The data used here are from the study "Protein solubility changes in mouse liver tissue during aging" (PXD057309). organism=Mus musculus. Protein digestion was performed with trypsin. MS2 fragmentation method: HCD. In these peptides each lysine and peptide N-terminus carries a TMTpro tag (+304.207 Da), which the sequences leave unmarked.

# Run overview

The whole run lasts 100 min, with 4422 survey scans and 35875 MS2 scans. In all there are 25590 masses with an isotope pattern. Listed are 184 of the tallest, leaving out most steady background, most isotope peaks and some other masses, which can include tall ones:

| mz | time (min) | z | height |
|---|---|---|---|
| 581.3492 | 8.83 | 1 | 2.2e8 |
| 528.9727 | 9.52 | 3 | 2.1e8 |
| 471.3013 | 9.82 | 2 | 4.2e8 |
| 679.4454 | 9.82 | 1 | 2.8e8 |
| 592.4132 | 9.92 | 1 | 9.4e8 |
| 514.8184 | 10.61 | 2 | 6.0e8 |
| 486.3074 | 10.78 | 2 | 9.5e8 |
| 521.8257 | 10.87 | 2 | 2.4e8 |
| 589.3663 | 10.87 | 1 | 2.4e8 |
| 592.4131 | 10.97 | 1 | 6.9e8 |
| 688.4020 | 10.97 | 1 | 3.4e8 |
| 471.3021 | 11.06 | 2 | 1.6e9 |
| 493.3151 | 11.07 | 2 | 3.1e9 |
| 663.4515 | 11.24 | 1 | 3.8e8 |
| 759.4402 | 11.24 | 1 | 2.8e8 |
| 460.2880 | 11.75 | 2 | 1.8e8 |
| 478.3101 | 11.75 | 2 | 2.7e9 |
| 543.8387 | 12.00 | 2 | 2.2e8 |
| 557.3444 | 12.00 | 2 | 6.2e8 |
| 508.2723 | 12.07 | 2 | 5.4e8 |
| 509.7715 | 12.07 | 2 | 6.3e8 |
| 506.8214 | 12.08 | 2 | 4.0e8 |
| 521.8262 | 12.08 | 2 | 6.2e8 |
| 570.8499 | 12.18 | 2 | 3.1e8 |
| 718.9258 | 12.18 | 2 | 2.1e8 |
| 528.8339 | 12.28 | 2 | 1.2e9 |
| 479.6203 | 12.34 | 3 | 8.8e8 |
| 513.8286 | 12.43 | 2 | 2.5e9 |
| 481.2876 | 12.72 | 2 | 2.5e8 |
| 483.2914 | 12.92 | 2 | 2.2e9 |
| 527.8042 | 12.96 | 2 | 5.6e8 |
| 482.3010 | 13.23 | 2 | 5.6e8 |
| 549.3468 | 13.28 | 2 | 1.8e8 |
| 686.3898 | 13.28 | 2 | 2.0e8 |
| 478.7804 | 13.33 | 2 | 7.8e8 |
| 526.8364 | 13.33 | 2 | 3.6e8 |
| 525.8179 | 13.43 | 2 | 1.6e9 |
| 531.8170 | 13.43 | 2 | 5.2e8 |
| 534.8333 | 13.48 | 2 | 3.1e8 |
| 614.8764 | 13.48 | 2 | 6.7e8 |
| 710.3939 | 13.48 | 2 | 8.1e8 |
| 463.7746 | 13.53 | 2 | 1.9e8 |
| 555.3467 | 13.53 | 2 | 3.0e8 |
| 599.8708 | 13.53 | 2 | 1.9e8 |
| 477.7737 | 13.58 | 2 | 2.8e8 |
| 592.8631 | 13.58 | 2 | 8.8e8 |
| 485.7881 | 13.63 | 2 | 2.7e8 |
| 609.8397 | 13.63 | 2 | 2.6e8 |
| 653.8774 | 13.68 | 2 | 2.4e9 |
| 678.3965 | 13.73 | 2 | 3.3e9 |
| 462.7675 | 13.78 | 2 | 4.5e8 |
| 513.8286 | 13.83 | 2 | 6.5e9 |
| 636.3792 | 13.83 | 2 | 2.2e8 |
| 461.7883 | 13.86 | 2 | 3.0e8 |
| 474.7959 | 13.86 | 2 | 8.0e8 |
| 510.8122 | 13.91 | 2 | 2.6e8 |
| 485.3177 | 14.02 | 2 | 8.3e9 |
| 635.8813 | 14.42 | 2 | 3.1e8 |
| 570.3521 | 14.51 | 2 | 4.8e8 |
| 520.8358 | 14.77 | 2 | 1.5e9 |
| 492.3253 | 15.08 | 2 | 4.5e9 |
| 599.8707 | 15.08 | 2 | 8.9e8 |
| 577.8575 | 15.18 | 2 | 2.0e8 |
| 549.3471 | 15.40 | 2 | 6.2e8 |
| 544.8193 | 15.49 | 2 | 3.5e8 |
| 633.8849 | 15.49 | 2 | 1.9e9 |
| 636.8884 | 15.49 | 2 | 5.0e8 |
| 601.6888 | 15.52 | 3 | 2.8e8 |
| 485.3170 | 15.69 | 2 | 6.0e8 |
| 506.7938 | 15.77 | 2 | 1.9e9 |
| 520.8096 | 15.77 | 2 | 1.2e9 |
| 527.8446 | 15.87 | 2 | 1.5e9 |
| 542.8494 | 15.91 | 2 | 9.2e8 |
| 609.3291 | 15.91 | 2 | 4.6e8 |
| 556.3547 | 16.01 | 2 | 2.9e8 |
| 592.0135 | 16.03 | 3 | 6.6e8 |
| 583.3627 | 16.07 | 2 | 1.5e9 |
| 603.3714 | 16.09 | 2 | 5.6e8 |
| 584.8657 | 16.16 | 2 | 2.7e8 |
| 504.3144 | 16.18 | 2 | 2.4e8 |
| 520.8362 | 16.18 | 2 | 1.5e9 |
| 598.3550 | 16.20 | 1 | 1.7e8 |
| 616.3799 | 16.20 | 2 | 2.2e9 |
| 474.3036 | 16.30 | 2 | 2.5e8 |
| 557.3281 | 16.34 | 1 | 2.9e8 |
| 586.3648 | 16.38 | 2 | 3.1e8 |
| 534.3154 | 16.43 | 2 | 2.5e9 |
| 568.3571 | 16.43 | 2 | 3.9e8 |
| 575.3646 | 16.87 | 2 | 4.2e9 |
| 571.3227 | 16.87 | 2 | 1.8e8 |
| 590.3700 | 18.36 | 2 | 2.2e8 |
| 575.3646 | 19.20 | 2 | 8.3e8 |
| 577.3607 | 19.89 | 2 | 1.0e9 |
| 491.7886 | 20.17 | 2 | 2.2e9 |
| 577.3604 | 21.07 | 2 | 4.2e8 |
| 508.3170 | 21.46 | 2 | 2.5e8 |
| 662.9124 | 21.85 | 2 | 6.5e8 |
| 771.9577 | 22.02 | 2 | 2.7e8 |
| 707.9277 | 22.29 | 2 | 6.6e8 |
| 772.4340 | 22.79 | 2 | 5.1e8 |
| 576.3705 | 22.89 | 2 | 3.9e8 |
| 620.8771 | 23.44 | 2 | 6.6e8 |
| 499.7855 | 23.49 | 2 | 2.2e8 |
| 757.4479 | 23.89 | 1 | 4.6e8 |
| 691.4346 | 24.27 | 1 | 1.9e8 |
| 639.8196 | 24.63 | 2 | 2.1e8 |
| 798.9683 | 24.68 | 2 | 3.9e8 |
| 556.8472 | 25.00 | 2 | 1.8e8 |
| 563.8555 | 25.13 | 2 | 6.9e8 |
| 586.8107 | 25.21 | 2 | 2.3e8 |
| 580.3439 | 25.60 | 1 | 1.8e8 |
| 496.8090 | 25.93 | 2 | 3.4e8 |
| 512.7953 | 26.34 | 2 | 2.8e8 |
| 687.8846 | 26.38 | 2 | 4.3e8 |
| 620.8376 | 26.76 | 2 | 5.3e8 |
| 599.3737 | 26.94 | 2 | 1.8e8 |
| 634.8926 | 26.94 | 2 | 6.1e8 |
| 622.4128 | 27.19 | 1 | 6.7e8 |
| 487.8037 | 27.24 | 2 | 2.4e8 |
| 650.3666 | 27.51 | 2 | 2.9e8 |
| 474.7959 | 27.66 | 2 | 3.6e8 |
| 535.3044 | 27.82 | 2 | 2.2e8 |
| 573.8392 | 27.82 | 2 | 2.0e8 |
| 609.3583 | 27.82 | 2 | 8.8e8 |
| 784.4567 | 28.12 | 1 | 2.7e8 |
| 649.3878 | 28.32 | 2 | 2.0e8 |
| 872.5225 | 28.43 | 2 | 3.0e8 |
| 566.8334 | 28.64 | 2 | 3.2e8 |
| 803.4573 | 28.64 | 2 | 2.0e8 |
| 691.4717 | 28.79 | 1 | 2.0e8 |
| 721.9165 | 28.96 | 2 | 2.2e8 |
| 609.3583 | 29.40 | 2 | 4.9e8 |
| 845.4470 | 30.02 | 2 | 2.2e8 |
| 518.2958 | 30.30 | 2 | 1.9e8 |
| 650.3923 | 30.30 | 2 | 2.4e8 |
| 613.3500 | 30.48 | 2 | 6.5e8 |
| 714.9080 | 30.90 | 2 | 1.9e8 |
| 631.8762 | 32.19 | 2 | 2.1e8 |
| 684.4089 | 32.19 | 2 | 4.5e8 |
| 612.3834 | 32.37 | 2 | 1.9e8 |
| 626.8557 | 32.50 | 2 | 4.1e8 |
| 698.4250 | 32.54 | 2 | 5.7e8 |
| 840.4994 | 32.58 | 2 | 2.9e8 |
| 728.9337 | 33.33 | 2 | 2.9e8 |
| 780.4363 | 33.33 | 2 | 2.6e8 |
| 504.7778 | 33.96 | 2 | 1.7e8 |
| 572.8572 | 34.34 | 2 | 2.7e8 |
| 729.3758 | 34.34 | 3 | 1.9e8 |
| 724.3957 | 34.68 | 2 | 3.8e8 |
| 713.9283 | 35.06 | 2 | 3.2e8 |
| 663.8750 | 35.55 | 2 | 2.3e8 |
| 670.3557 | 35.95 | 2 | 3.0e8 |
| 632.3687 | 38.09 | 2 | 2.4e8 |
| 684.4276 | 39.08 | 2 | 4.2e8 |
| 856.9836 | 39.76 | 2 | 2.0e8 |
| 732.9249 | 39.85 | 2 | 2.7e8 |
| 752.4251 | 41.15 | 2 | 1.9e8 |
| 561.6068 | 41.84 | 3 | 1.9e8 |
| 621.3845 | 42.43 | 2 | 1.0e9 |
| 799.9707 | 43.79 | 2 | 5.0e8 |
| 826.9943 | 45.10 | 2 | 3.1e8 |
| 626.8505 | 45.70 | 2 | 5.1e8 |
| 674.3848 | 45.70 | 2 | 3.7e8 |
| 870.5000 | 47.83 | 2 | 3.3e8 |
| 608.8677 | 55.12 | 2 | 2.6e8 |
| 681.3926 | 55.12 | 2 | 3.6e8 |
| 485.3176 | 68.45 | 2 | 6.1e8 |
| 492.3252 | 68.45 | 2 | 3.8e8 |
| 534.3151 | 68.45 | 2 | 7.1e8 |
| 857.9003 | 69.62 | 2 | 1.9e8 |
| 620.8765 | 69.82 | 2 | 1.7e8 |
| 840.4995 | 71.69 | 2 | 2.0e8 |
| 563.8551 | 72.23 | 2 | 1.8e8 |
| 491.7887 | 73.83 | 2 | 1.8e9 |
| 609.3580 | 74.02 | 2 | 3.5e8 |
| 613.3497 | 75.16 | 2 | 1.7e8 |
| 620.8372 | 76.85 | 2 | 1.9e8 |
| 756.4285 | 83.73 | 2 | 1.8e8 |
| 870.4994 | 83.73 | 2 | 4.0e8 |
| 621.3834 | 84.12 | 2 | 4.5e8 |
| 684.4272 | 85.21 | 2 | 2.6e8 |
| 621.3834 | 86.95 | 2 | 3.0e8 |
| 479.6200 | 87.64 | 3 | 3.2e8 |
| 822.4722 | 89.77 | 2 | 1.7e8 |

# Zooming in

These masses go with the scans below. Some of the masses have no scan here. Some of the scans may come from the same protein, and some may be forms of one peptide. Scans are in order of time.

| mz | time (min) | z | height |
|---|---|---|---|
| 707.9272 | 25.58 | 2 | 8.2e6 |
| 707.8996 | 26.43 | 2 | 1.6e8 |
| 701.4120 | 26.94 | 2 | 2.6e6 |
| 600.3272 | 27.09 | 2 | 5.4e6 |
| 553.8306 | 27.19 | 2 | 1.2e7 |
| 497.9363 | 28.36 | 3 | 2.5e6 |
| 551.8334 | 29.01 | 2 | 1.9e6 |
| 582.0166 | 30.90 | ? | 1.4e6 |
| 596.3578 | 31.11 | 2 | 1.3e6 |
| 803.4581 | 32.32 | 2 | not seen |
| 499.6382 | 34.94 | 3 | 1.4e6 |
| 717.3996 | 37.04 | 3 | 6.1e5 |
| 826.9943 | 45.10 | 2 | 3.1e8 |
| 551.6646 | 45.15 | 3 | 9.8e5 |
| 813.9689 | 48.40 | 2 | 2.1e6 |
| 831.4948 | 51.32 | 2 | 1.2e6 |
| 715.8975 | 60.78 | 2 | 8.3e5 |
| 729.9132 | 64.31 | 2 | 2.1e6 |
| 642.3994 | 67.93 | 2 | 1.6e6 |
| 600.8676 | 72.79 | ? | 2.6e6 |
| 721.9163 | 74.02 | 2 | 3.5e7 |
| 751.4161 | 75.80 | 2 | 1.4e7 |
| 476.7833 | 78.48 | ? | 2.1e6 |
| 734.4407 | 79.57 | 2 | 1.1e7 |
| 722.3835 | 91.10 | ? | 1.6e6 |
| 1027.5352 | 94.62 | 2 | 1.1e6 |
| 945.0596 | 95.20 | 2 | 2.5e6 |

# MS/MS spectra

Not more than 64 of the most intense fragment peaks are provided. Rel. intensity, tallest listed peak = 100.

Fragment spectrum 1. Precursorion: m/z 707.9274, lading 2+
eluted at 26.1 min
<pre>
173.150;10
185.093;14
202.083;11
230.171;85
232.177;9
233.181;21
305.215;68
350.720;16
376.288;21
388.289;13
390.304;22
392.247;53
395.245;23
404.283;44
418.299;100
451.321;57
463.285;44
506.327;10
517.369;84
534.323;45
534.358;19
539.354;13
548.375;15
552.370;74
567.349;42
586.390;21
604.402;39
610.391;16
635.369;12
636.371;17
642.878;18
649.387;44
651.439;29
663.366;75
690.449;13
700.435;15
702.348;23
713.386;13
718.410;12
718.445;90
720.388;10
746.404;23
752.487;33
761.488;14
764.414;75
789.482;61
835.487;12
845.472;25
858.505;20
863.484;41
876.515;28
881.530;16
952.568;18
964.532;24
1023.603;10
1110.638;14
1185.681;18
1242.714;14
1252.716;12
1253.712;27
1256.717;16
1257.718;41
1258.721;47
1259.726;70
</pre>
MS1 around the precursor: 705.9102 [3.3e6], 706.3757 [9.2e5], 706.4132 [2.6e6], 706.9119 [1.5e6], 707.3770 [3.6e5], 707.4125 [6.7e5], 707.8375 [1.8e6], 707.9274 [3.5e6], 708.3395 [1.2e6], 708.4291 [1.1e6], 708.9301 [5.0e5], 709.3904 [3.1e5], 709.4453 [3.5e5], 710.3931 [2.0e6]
Match: SAAETVTK (confident, 99%)
Protein: 10 kDa heat shock protein, mitochondrial (Hspe1, Q64433)
Annotated peaks:
b5 764.414
b4 663.366
y2 552.370
cleaved tag 305.215
y1 451.321
b1 392.247
b3 534.323
b2 463.285
b6 863.484
y4 752.487
y3 651.439
b6-H2O 845.472
b7 964.532
b5-H2O 746.404
y2-H2O 534.358
y6 952.568
y5 881.530
a4 635.369
a6 835.487
y7 1023.603
a3 506.327

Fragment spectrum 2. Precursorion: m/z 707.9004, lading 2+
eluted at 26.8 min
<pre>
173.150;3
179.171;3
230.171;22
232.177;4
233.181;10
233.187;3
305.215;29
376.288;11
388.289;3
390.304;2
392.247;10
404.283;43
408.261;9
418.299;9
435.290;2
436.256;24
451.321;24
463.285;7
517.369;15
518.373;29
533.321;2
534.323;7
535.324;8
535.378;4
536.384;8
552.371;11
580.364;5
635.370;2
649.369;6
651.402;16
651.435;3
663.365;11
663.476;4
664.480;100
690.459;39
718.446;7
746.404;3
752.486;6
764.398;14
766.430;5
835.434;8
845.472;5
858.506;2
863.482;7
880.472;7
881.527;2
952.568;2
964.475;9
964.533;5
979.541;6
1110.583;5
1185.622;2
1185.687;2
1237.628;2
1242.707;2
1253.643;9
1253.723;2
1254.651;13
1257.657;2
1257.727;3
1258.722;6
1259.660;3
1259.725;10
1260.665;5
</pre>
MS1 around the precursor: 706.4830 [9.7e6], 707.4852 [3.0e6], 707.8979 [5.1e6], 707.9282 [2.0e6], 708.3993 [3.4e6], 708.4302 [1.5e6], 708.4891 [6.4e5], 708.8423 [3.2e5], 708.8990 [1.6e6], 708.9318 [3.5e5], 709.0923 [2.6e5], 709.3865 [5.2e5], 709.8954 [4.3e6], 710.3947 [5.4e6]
Match: MVNDAEK (confident, 99%)
Protein: Endoplasmic reticulum chaperone BiP (Hspa5, P20029)
Annotated peaks:
cleaved tag 305.215
y1 451.321
b1 436.256
y3 651.402
b4 764.398
b6 964.475
a1 408.261
b2 535.324
b5 835.434
y5 880.472
y6 979.541
b3 649.369
y4 766.430
y2 580.364
Probable co-eluting peptide: SAAETVTK (2+), giving b2 463.285, b3 534.323, y2 552.371, y3 651.435, b4 663.365, y4 752.486, b6 863.482, y5 881.527, y6 952.568, b7 964.533

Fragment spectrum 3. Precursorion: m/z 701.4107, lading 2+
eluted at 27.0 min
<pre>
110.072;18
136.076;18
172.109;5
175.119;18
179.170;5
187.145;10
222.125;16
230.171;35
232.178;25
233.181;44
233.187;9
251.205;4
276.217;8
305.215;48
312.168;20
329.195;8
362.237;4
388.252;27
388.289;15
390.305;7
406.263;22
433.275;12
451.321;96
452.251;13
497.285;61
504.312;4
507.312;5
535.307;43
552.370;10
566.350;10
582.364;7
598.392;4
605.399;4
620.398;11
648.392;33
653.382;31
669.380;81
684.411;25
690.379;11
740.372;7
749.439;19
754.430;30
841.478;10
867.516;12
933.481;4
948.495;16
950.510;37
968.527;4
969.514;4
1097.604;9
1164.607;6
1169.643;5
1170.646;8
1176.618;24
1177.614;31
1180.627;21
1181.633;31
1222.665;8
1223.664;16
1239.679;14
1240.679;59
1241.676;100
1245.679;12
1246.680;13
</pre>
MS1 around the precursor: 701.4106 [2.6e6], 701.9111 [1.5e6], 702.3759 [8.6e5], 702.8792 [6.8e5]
Match: TELTSDK (confident, 99%)
Protein: Syndecan-2 (Sdc2, P43407)
Annotated peaks:
y1 451.321
cleaved tag 305.215
b2 535.307
b3 648.392
y3 653.382
y4 754.430
b1 406.263
b4 749.439
y5 867.516
a3 620.398
y2 566.350
a2 507.312
b6-H2O 933.481

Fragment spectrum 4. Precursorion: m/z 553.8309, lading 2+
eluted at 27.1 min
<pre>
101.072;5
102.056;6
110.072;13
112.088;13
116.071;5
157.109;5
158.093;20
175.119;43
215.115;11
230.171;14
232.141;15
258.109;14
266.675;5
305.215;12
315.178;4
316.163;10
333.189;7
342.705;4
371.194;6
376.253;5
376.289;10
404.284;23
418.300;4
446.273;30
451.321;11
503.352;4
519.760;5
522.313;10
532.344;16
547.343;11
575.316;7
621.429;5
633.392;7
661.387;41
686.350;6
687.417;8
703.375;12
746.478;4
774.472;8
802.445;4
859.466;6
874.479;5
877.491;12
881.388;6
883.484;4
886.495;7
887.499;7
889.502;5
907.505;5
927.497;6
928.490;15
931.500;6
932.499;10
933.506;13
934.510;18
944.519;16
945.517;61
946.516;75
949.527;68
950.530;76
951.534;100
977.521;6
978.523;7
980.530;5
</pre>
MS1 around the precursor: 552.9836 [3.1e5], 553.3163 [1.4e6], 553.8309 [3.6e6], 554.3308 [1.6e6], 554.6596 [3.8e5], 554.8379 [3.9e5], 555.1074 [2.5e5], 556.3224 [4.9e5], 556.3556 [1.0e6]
Match: VQELTGR (confident, 99%)
Protein: UDP-glucose 4-epimerase (Gale, Q8R059)
Annotated peaks:
y1 175.119
b3 661.387
y4 446.273
b1 404.284
y1-NH3 158.093
b2 532.344
y2 232.141
immonium R-NH3 112.088
y6 703.375
cleaved tag 305.215
y2-NH3 215.115
a1 376.289
y3-NH3 316.163
b4 774.472
y3 333.189
a3 633.392
y5 575.316
immonium E 102.056
int(QEL) 371.194
y6-NH3 686.350
immonium Q 101.072
y1-H2O 157.109
a4 746.478
y3-H2O 315.178

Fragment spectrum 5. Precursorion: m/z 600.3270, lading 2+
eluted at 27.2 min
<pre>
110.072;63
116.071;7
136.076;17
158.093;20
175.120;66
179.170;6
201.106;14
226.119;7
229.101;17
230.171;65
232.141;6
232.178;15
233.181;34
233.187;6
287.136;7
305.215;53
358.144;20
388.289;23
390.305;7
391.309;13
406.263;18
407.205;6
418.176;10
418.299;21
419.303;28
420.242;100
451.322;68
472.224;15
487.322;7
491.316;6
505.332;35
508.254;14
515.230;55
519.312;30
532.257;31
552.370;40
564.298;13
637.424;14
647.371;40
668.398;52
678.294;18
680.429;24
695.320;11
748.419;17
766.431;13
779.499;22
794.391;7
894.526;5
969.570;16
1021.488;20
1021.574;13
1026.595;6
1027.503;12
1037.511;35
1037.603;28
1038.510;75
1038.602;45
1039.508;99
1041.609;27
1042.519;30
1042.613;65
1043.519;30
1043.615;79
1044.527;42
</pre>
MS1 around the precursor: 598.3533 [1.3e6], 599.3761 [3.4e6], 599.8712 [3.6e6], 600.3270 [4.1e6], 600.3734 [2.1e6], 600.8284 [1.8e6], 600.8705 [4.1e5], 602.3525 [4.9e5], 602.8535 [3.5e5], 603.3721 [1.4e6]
Match: TVYPMER (confident, 98%)
Protein: LIM domain and actin-binding protein 1 (Lima1, Q9ERG0) (or a close relative)
Annotated peaks:
y1 175.120
y4-NH3 515.230
cleaved tag 305.215
b3 668.398
b2 505.332
y4 532.257
y1-NH3 158.093
y5-NH3 678.294
b1 406.263
immonium Y 136.076
y5 695.320
y3-NH3 418.176
b2-H2O 487.322
y6 794.391
y2-NH3 287.136

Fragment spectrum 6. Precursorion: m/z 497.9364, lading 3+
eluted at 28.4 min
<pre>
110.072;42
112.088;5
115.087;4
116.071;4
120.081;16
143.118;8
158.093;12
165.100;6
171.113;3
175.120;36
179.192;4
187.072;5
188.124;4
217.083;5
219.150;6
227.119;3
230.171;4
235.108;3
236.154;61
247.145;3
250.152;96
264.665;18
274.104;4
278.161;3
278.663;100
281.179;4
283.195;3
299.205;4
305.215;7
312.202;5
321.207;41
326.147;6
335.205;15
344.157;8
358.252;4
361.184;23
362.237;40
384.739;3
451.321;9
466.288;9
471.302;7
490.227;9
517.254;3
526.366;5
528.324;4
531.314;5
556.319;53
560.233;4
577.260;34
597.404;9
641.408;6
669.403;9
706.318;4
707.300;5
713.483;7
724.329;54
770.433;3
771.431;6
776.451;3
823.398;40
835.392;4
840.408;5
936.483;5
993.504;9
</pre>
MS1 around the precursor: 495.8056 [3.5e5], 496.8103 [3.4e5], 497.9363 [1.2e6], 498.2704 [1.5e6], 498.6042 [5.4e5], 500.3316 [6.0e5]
Match: GHGIVFSEGER (confident, 99%)
Protein: Cytochrome P450 2C44 (Cyp2c23, E9Q5K4)
Annotated peaks:
b3(2+) 278.663
b2(2+) 250.152
y6 724.329
b3 556.319
immonium H 110.072
b1 362.237
y7 823.398
y1 175.120
y5 577.260
y3 361.184
immonium F 120.081
b4(2+) 335.205
y1-NH3 158.093
y9 993.504
y4 490.227
b4 669.403
int(GI-CO) 143.118
y3-NH3 344.157
a2 471.302
cleaved tag 305.215
int(VF-CO) 219.150
a4 641.408
y8 936.483
int(EG) 187.072
int(SE) 217.083
y6-NH3 707.300
immonium R-NH3 112.088
y6-H2O 706.318
y5-NH3 560.233
int(SEG) 274.104
a3 528.324
int(GI) 171.113
b5(2+) 384.739
int(VF) 247.145
int(FS) 235.108

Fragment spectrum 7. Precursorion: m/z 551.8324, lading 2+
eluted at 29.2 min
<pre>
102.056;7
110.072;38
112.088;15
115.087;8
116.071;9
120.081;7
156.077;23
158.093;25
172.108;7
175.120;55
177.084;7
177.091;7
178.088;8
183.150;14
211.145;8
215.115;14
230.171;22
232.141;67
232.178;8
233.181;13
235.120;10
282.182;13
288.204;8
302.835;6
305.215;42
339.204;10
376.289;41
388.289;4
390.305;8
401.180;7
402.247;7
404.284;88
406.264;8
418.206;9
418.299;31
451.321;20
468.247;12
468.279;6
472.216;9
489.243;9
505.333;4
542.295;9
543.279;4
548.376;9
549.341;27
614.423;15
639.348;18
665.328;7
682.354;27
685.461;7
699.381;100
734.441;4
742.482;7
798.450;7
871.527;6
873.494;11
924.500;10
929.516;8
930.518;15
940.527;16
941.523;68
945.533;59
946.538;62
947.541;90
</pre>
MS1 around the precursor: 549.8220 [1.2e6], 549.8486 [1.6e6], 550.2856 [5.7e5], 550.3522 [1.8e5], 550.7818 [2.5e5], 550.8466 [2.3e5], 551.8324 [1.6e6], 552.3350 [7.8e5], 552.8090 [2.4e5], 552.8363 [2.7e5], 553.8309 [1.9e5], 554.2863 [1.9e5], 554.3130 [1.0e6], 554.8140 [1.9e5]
Match: VPLAGEGR (confident, 99%)
Protein: Large ribosomal subunit protein bL9m (Mrpl9, Q99N94)
Annotated peaks:
y7 699.381
b1 404.284
y2 232.141
y1 175.120
cleaved tag 305.215
a1 376.289
y7-NH3 682.354
y1-NH3 158.093
b3 614.423
immonium R-NH3 112.088
y2-NH3 215.115
int(PLA) 282.182
int(PLAGE) 468.247
int(PLAG) 339.204
y4 418.206
y5 489.243
y5-NH3 472.216
immonium E 102.056
y4-NH3 401.180
b4 685.461
b5 742.482
b6 871.527

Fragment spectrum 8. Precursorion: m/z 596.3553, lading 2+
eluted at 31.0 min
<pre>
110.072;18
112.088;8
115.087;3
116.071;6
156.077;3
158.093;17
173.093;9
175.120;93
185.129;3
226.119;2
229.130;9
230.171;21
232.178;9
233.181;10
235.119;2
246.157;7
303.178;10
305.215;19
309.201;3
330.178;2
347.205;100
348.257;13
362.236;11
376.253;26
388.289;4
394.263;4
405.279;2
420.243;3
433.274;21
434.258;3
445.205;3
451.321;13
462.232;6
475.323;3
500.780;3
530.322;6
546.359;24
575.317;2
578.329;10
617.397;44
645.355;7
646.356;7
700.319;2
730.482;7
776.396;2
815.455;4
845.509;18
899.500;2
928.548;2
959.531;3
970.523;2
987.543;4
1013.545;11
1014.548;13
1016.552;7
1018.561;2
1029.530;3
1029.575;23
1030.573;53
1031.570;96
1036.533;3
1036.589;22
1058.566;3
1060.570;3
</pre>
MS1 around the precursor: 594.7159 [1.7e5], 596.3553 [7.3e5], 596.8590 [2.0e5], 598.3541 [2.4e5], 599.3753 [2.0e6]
Match: GAIAIDTAR (confident, 99%)
Protein: Hemojuvelin (Hjv, Q7TQ32)
Annotated peaks:
y3 347.205
y1 175.120
b4 617.397
b3 546.359
b2 433.274
cleaved tag 305.215
b6 845.509
y1-NH3 158.093
b1 362.236
y2-NH3 229.130
int(TA) 173.093
immonium R-NH3 112.088
b5 730.482
y2 246.157
y6 646.356
y4 462.232
y4-NH3 445.205
int(AI) 185.129
y3-NH3 330.178
y5 575.317
b7-H2O 928.548
a2 405.279

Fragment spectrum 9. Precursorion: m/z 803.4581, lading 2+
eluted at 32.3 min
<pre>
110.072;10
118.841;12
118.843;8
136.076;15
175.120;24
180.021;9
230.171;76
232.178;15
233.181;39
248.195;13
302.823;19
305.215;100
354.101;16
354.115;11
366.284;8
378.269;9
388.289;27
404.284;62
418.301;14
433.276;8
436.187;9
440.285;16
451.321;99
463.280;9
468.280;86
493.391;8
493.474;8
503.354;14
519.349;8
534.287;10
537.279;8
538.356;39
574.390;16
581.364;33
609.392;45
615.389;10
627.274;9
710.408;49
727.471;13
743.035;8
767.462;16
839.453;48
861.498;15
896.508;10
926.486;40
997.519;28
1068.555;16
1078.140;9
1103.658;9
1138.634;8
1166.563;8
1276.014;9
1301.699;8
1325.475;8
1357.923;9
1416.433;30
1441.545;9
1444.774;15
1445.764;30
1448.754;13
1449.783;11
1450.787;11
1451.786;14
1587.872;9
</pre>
Match: YIEESAASK (confident, 99%)
Protein: Mitochondrial proton/calcium exchanger protein (Letm1, Q9Z2I0)
Annotated peaks:
cleaved tag 305.215
y1 451.321
b1 468.280
b3 710.408
b4 839.453
y3 609.392
b5 926.486
y2 538.356
b2 581.364
b6 997.519
a1 440.285
b7 1068.555
y5 767.462
immonium Y 136.076
y6 896.508
y8 1138.634

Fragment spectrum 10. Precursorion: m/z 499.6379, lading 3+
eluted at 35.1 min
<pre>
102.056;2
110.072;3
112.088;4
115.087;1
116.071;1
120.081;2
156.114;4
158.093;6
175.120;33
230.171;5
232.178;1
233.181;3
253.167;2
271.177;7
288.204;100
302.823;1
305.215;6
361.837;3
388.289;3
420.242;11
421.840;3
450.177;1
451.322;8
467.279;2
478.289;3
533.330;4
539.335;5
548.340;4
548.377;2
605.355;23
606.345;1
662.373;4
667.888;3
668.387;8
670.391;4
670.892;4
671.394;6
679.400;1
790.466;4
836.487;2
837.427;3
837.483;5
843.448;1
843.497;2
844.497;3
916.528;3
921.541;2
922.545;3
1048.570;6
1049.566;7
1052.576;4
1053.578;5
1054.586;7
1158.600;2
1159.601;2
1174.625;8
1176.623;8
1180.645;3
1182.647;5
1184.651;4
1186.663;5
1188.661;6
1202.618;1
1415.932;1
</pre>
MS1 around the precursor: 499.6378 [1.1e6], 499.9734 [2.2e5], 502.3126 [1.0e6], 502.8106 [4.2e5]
Match: DLEKDIR (confident, 98%)
Protein: Annexin A7 (Anxa7, Q07076)
Annotated peaks:
y2 288.204
y1 175.120
b5(2+) 605.355
b1 420.242
y2-NH3 271.177
y1-NH3 158.093
cleaved tag 305.215
y6(2+) 539.335
b3 662.373
int(LEKD) 790.466
b2 533.330
int(KD) 548.340
immonium R-NH3 112.088
immonium E 102.056

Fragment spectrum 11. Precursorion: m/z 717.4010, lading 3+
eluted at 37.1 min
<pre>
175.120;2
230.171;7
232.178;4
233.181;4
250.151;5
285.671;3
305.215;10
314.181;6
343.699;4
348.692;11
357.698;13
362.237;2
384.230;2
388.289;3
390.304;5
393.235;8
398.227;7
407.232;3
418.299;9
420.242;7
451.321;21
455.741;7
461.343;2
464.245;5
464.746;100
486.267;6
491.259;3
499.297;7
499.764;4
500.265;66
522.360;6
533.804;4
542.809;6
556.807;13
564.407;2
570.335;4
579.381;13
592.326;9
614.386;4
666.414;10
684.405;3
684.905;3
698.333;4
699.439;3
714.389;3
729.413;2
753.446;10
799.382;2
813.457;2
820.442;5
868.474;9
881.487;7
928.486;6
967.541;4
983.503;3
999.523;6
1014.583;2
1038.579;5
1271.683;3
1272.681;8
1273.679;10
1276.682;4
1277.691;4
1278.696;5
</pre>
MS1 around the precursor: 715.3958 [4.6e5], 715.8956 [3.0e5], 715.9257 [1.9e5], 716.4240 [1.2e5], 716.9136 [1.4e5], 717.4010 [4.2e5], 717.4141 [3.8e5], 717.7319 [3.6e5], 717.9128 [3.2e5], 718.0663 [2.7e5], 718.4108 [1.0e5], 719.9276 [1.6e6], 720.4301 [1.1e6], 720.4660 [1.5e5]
Match: GHAGSVDAIAVDSSGAK (confident, 99%)
Protein: Ribosome biogenesis protein WDR12 (Wdr12, Q9JJA4)
Annotated peaks:
b7(2+) 464.746
b8(2+) 500.265
y1 451.321
b5(2+) 357.698
b9(2+) 556.807
y3 579.381
b5-H2O(2+) 348.692
cleaved tag 305.215
y5 753.446
y4 666.414
y6 868.474
b10(2+) 592.326
b2 499.297
b7-H2O(2+) 455.741
b6-H2O(2+) 398.227
b7 928.486
y2 522.360
b4(2+) 314.181
b8 999.523
b2(2+) 250.151
y8 1038.579
y7 967.541
b3 570.335
b6(2+) 407.232
b8-H2O(2+) 491.259
b3(2+) 285.671
b5 714.389
b1 362.237
b6 813.457
Probable co-eluting peptide: DYDTALK (2+), giving y2 564.407, b3 698.333, b4 799.382, b6 983.503, y6 1014.583

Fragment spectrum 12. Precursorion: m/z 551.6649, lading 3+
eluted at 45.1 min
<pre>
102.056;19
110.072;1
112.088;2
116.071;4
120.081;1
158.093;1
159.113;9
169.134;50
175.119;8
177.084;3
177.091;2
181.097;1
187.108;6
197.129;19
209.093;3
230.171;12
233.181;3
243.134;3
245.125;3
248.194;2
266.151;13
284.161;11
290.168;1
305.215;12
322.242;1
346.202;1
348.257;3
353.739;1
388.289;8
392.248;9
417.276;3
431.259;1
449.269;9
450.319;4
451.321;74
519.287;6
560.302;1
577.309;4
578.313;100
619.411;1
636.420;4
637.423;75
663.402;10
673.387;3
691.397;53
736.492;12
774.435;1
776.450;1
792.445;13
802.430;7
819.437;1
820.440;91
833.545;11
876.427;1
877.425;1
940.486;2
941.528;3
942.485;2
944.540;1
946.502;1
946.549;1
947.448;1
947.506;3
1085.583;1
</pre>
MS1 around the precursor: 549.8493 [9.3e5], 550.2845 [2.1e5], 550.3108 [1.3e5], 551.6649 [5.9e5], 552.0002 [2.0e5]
Match: SGEIEPVSVK (confident, 99%)
Protein: 10 kDa heat shock protein, mitochondrial (Hspe1, Q64433)
Annotated peaks:
b3 578.313
b5 820.440
y3 637.423
y1 451.321
b4 691.397
int(PV-CO) 169.134
int(PV) 197.129
immonium E 102.056
a5 792.445
int(PVS-H2O) 266.151
y4 736.492
cleaved tag 305.215
int(PVS) 284.161
y5 833.545
a4 663.402
b1 392.248
int(VS-CO) 159.113
b2 449.269
b5-H2O 802.430
int(VS) 187.108
y5(2+) 417.276
int(EI) 243.134
b4-H2O 673.387
b8-H2O 1085.583
y3-H2O 619.411
b3-H2O 560.302
b2-H2O 431.259

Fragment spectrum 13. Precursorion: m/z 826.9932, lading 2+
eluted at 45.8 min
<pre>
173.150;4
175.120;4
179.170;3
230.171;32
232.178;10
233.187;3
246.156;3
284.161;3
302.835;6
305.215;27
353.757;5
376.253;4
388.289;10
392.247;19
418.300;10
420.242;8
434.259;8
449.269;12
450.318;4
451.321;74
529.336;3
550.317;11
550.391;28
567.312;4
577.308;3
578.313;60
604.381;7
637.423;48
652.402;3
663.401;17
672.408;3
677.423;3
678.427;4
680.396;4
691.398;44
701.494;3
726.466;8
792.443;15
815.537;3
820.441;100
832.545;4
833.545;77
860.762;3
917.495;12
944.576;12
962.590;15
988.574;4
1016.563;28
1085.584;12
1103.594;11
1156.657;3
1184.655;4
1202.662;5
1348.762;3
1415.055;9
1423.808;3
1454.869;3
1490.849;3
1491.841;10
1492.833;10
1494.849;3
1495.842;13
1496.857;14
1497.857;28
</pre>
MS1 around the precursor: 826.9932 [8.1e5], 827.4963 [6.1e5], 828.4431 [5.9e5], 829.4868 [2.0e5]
The same neutral mass as scan 12, at another charge. The peaks in common include scan 12's b1, b2, b3, b4, b5, y1, y3 and y5.
Match: SGEIEPVSVK (confident, 99%)
Protein: 10 kDa heat shock protein, mitochondrial (Hspe1, Q64433)
Annotated peaks:
b5 820.441
y5 833.545
y1 451.321
b3 578.313
y3 637.423
b4 691.398
y2 550.391
b7 1016.563
cleaved tag 305.215
b1 392.247
a4 663.401
a5 792.443
y6 962.590
b8-H2O 1085.584
y6-H2O 944.576
b6 917.495
b2 449.269
a3 550.317
b8 1103.594
b9 1202.662
a7 988.574
b9-H2O 1184.655
int(PVS) 284.161
y7-H2O(2+) 529.336
y5-H2O 815.537

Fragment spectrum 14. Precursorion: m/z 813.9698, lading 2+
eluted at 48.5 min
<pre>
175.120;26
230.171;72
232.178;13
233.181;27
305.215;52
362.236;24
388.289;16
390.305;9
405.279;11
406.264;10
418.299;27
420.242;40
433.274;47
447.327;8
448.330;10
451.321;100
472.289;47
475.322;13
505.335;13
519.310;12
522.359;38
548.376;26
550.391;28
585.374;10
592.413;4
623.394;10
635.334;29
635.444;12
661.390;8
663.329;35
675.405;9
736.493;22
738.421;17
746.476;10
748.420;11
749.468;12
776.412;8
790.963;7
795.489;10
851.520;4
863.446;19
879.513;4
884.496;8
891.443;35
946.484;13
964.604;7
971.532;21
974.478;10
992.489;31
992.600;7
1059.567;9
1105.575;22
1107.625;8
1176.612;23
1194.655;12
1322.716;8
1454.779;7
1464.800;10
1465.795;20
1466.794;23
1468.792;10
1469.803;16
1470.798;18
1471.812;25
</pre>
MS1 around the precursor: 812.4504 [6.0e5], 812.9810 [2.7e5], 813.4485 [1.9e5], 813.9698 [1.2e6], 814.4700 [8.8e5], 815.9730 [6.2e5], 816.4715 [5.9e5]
Match: QVSEDELAK (confident, 99%)
Protein: 4930503L19Rik (4930503L19Rik, G8CZ47)
Annotated peaks:
y1 451.321
cleaved tag 305.215
b1 433.274
y2 522.359
b6 992.489
b8 1176.612
b7 1105.575
b5 863.446
y2-NH3 505.335
y3 635.444
y8 1194.655
a1 405.279
b4 748.420
y4-H2O 746.476
b6-H2O 974.478
y5 879.513

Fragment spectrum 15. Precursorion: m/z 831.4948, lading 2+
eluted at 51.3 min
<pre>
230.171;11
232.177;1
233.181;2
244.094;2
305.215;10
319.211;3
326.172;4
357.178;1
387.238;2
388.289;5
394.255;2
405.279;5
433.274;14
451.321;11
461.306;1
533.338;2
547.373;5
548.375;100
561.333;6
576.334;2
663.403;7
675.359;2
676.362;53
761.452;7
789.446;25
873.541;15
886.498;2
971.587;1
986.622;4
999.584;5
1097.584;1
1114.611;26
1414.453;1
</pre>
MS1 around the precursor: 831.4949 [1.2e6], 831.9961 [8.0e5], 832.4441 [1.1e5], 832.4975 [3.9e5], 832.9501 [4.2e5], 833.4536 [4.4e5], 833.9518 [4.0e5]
Match: QQDLPLDPK (confident, 99%)
Protein: WD repeat-containing protein 81 (Wdr81, Q5ND34)
Annotated peaks:
y2 548.375
b3 676.362
b7 1114.611
b4 789.446
y5 873.541
b1 433.274
y1 451.321
cleaved tag 305.215
a4 761.452
y3 663.403
b2 561.333
a1 405.279
b6 999.584
int(DLP) 326.172
y6 986.622
b5 886.498
int(QD) 244.094
a2 533.338
int(QDL) 357.178
b7-NH3 1097.584
a6 971.587

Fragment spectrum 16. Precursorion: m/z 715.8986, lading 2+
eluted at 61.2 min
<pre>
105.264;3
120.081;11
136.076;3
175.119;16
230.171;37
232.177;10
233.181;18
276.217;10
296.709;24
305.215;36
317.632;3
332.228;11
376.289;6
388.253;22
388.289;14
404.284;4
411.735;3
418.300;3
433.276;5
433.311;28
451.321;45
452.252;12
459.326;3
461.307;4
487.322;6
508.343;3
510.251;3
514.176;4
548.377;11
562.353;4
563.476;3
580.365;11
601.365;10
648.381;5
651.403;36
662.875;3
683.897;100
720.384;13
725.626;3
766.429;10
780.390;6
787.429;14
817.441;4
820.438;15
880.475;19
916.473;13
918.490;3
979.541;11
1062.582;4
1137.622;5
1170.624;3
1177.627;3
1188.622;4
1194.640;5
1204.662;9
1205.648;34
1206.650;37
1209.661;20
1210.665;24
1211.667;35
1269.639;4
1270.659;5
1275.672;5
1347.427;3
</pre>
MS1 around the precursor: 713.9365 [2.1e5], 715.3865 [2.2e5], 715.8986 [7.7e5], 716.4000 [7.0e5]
Against scan 2, this peptide measures about 16.00 Da heavier. Recurring here: that scan's y1, y2, y3, y4, y5 and y6. Moved by the same mass: scan 2's b1 to 452.252, b4 to 780.390.
Match: M(+15.99)VNDAEK (confident, 99%)
Protein: Endoplasmic reticulum chaperone BiP (Hspa5, P20029)
Annotated peaks:
precursor-CH4SO(2+) 683.897
y1 451.321
cleaved tag 305.215
y3 651.403
y1-H2O 433.311
y5 880.475
b5-CH4SO 787.429
b6-CH4SO 916.473
b1 452.252
y2 580.365
y6 979.541
b3-CH4SO 601.365
y4 766.429
b4 780.390
b2-CH4SO 487.322
y2-H2O 562.353

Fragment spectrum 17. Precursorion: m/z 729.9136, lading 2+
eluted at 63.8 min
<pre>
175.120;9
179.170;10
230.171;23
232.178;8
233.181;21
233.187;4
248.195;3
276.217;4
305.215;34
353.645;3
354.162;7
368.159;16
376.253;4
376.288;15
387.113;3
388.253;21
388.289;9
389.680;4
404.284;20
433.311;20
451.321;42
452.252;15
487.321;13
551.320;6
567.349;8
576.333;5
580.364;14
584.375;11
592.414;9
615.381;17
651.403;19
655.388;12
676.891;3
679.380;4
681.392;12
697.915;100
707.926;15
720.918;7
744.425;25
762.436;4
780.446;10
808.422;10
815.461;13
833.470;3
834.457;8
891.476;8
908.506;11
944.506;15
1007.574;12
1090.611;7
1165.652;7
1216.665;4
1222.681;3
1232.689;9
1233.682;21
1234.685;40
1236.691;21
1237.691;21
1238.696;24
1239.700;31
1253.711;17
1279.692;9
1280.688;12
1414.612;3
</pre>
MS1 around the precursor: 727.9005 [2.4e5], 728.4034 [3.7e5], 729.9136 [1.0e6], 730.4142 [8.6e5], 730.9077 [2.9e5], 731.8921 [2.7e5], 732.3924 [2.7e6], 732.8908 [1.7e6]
Match: M(+15.99)VQEAEK (confident, 99%)
Protein: Heat shock cognate 71 kDa protein (Hspa8, P63017)
Annotated peaks:
precursor-CH4SO(2+) 697.915
y1 451.321
cleaved tag 305.215
b4-CH4SO 744.425
y1-H2O 433.311
y3 651.403
b3-CH4SO 615.381
b6-CH4SO 944.506
b1 452.252
y2 580.364
b5-CH4SO 815.461
b2-CH4SO 487.321
y6 1007.574
y5 908.506
y4 780.446
b4 808.422
y5-NH3 891.476
b2 551.320
b3 679.380
y4-H2O 762.436

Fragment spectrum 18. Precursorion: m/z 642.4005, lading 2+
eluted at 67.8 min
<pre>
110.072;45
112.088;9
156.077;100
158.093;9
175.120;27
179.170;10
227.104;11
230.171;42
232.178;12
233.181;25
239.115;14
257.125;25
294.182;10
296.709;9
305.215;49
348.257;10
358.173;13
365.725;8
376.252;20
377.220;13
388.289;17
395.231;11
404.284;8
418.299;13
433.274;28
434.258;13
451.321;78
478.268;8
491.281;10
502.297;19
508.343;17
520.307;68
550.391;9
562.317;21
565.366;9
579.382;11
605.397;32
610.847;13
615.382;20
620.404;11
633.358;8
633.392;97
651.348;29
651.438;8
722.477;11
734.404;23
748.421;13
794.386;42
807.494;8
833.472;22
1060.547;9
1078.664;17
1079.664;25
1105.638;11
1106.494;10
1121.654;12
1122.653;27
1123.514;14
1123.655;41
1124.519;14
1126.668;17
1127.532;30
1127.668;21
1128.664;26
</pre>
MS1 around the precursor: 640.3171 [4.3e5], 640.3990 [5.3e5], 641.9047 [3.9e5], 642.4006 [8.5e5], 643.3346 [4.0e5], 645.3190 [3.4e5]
Match: AGEATVK (confident, 99%)
Protein: Large ribosomal subunit protein bL9m (Mrpl9, Q99N94)
Annotated peaks:
precursor-H2O(2+) 633.392
y1 451.321
cleaved tag 305.215
b2 433.274
b5 734.404
b6 833.472
b3 562.317
b1 376.252
y4 722.477
a1 348.257
y2 550.391
y3 651.438
b4 633.358

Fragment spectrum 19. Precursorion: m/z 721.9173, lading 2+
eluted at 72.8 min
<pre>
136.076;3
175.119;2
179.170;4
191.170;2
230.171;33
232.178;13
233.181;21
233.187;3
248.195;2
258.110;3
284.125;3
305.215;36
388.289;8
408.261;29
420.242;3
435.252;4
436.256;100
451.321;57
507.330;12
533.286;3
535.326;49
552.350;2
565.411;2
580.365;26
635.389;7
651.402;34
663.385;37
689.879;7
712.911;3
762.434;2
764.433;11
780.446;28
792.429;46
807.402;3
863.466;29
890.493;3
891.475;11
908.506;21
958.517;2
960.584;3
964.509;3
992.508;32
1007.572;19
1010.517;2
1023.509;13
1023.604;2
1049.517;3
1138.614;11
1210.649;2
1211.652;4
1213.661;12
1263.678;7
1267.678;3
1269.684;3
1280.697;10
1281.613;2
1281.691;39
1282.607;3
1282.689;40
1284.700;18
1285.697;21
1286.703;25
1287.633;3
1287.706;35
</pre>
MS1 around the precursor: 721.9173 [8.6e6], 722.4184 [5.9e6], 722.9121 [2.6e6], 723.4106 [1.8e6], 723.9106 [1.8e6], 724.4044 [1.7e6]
Relative to scan 17, the neutral mass is about 15.99 Da lighter. Shared peaks include that scan's y1, y2, y3, y4, y5 and y6. Shifted by that mass: scan 17's b1 to 436.256, b2 to 535.326, b3 to 663.385, b4 to 792.429.
Match: MVQEAEK (confident, 99%)
Protein: Heat shock cognate 71 kDa protein (Hspa8, P63017)
Annotated peaks:
b1 436.256
y1 451.321
b2 535.326
b4 792.429
b3 663.385
cleaved tag 305.215
y3 651.402
b6 992.508
a1 408.261
b5 863.466
y4 780.446
y2 580.365
y5 908.506
y6 1007.572
a2 507.330
y5-NH3 891.475
a4 764.433
a3 635.389
a6 964.509
y5-H2O 890.493
precursor-H2O(2+) 712.911
int(QE) 258.110
y4-H2O 762.434

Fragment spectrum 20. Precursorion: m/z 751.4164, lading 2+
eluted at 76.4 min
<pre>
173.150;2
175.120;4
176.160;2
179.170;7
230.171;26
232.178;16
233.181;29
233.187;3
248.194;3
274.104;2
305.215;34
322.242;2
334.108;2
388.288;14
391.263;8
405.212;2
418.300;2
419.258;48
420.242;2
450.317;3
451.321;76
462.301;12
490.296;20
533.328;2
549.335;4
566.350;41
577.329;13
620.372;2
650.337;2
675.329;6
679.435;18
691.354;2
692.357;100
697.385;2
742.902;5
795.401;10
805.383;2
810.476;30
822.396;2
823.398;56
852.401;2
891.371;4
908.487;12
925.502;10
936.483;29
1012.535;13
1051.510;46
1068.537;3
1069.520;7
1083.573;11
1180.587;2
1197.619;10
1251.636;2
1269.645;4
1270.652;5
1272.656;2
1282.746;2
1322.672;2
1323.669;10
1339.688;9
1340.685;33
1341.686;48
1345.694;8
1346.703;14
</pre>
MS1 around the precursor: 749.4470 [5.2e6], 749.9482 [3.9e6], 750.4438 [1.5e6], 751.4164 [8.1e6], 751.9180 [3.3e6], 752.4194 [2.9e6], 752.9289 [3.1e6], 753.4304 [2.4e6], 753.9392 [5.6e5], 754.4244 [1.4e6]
Match: NASDMIDK (confident, 99%)
Protein: ATP synthase F(1) complex subunit gamma, mitochondrial (Atp5f1c, Q91VR2)
Annotated peaks:
b4 692.357
y1 451.321
b5 823.398
b1 419.258
b7 1051.510
y2 566.350
cleaved tag 305.215
y4 810.476
b6 936.483
b2 490.296
y3 679.435
b3 577.329
y6 1012.535
a2 462.301
a6 908.487
y7 1083.573
a5 795.401
y5 925.502
a1 391.263
b4-NH3 675.329
precursor-NH3(2+) 742.902
a3 549.335
int(SDM) 334.108
int(ASD) 274.104
b5-H2O 805.383

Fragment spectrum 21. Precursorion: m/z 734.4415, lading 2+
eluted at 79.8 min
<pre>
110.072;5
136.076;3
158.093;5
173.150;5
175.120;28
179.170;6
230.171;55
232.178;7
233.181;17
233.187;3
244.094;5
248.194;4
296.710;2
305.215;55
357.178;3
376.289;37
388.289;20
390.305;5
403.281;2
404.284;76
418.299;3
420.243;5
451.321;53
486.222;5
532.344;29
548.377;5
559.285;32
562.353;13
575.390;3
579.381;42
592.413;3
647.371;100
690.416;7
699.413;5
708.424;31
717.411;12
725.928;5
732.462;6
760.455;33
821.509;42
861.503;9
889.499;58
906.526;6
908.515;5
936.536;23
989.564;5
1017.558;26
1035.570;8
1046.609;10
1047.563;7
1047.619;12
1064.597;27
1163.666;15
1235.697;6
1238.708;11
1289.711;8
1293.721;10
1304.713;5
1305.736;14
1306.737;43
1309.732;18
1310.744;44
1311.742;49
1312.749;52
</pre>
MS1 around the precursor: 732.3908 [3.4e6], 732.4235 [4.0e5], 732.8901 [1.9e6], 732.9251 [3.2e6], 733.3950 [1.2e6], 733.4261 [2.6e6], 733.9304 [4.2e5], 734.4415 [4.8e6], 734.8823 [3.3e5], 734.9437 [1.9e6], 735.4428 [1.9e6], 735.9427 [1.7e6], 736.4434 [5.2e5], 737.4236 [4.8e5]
Match: VQDLEQK (confident, 99%)
Protein: Signal transducer and activator of transcription 3 (Stat3, P42227)
Annotated peaks:
b3 647.371
b1 404.284
b5 889.499
cleaved tag 305.215
y1 451.321
y4 821.509
y2 579.381
a1 376.289
b4 760.455
y3 708.424
b2 532.344
y6 1064.597
b6 1017.558
y5 936.536
y2-NH3 562.353
a5 861.503
y3-H2O 690.416
y6-NH3 1047.563
a4 732.462
int(QDLE) 486.222
precursor-NH3(2+) 725.928
a6 989.564
int(QD) 244.094
int(QDL) 357.178

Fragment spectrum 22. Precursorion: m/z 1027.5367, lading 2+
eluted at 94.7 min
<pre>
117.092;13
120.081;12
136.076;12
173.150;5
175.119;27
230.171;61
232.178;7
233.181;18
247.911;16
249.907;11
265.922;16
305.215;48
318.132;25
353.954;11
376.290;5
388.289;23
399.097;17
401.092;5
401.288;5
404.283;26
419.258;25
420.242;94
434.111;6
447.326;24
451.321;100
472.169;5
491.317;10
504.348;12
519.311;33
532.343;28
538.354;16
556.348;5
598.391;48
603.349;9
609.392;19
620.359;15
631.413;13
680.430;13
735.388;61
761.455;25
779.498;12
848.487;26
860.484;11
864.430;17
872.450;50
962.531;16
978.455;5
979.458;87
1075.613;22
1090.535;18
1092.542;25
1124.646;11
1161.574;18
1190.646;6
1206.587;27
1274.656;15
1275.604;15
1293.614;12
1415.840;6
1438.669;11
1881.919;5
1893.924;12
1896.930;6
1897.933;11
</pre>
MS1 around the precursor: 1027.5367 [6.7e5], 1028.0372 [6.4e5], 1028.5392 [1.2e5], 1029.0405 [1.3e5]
Match: DVTDEDLNSYFK (confident, 99%)
Protein: 3-hydroxyisobutyryl-CoA hydrolase, mitochondrial (Hibch, Q8QZS1)
Annotated peaks:
y1 451.321
b1 420.242
b6 979.458
b4 735.388
cleaved tag 305.215
y2 598.391
b2 519.311
b8 1206.587
y4 848.487
y3 761.455
b7 1092.542
y6 1075.613
b5 864.430
y5 962.531
b3 620.359
b9-H2O 1275.604
immonium F 120.081
b9 1293.614
immonium Y 136.076
b10-H2O 1438.669
a2 491.317
y7 1190.646

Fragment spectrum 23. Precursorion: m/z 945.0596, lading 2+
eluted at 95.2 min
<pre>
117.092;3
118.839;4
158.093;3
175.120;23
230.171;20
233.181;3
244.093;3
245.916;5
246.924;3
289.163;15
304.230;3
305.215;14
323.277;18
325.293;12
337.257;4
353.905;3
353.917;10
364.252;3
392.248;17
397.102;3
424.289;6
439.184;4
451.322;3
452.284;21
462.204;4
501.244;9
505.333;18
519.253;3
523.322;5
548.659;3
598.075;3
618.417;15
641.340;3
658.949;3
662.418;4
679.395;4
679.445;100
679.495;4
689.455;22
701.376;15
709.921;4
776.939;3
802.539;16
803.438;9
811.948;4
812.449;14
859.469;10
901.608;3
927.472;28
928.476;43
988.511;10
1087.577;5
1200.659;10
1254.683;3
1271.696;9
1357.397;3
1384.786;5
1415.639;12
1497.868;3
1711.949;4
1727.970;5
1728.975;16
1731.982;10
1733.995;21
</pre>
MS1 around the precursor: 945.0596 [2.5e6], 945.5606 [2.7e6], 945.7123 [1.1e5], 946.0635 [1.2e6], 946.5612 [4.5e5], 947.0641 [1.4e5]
Match: SLLAIVENLLTENR (confident, 99%)
Protein: Cytochrome P450 2D10 (Cyp2d10, P24456)
Annotated peaks:
y1 175.120
b4 689.455
b2 505.333
b1 392.248
b5 802.539
y2 289.163
b3 618.417
cleaved tag 305.215
y10 1200.659
y7 859.469
y8 988.511
y4-H2O 501.244
y11 1271.696
y12 1384.786
y9 1087.577
y1-NH3 158.093
b6 901.608
y4 519.253
a1 364.252
y11-NH3 1254.683
y13 1497.868

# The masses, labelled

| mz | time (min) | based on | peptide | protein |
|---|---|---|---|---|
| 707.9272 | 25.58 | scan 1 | SAAETVTK | Hspe1 |
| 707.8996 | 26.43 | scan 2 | MVNDAEK | Hspa5 |
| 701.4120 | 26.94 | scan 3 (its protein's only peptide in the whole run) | TELTSDK | Sdc2 (rests on one peptide) |
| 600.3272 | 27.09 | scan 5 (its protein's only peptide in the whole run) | TVYPMER | Lima1 (or a close relative) (rests on one peptide) |
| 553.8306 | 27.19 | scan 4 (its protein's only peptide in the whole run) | VQELTGR | Gale (rests on one peptide) |
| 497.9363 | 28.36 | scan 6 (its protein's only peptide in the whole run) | GHGIVFSEGER | Cyp2c23 (rests on one peptide) |
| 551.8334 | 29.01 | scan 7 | VPLAGEGR | Mrpl9 |
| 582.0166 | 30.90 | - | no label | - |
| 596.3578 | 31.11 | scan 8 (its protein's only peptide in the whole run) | GAIAIDTAR | Hjv (rests on one peptide) |
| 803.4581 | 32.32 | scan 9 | YIEESAASK | Letm1 |
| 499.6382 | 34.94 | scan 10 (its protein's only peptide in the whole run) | DLEKDIR | Anxa7 (rests on one peptide) |
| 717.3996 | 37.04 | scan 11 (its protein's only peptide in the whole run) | GHAGSVDAIAVDSSGAK | Wdr12 (rests on one peptide) |
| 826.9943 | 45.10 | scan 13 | SGEIEPVSVK | Hspe1 |
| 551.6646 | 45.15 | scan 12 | SGEIEPVSVK | Hspe1 |
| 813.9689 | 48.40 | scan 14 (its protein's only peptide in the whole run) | QVSEDELAK | 4930503L19Rik (G8CZ47) (rests on one peptide) |
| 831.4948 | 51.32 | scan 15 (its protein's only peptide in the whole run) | QQDLPLDPK | Wdr81 (rests on one peptide) |
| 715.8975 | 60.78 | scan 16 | M(+15.99)VNDAEK | Hspa5 |
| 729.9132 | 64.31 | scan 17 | M(+15.99)VQEAEK | Hspa8 |
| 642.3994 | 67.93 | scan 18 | AGEATVK | Mrpl9 |
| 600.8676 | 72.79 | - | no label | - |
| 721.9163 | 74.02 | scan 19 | MVQEAEK | Hspa8 |
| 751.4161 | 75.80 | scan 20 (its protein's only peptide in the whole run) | NASDMIDK | Atp5f1c (rests on one peptide) |
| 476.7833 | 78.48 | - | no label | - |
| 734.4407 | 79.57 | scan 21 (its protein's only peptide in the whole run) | VQDLEQK | Stat3 (rests on one peptide) |
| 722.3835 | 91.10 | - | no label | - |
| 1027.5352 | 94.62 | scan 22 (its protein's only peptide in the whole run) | DVTDEDLNSYFK | Hibch (rests on one peptide) |
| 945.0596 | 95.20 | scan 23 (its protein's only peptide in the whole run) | SLLAIVENLLTENR | Cyp2d10 (rests on one peptide) |

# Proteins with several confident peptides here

- Scans 1, 12 and 13: 2 peptides of 10 kDa heat shock protein, mitochondrial (Hspe1, Q64433). These scans cover residues 21-28 and 57-66 of its 102 residues.
- Scans 7 and 18: 2 peptides of Large ribosomal subunit protein bL9m (Mrpl9, Q99N94). These scans cover residues 59-66 and 156-162 of its 265 residues.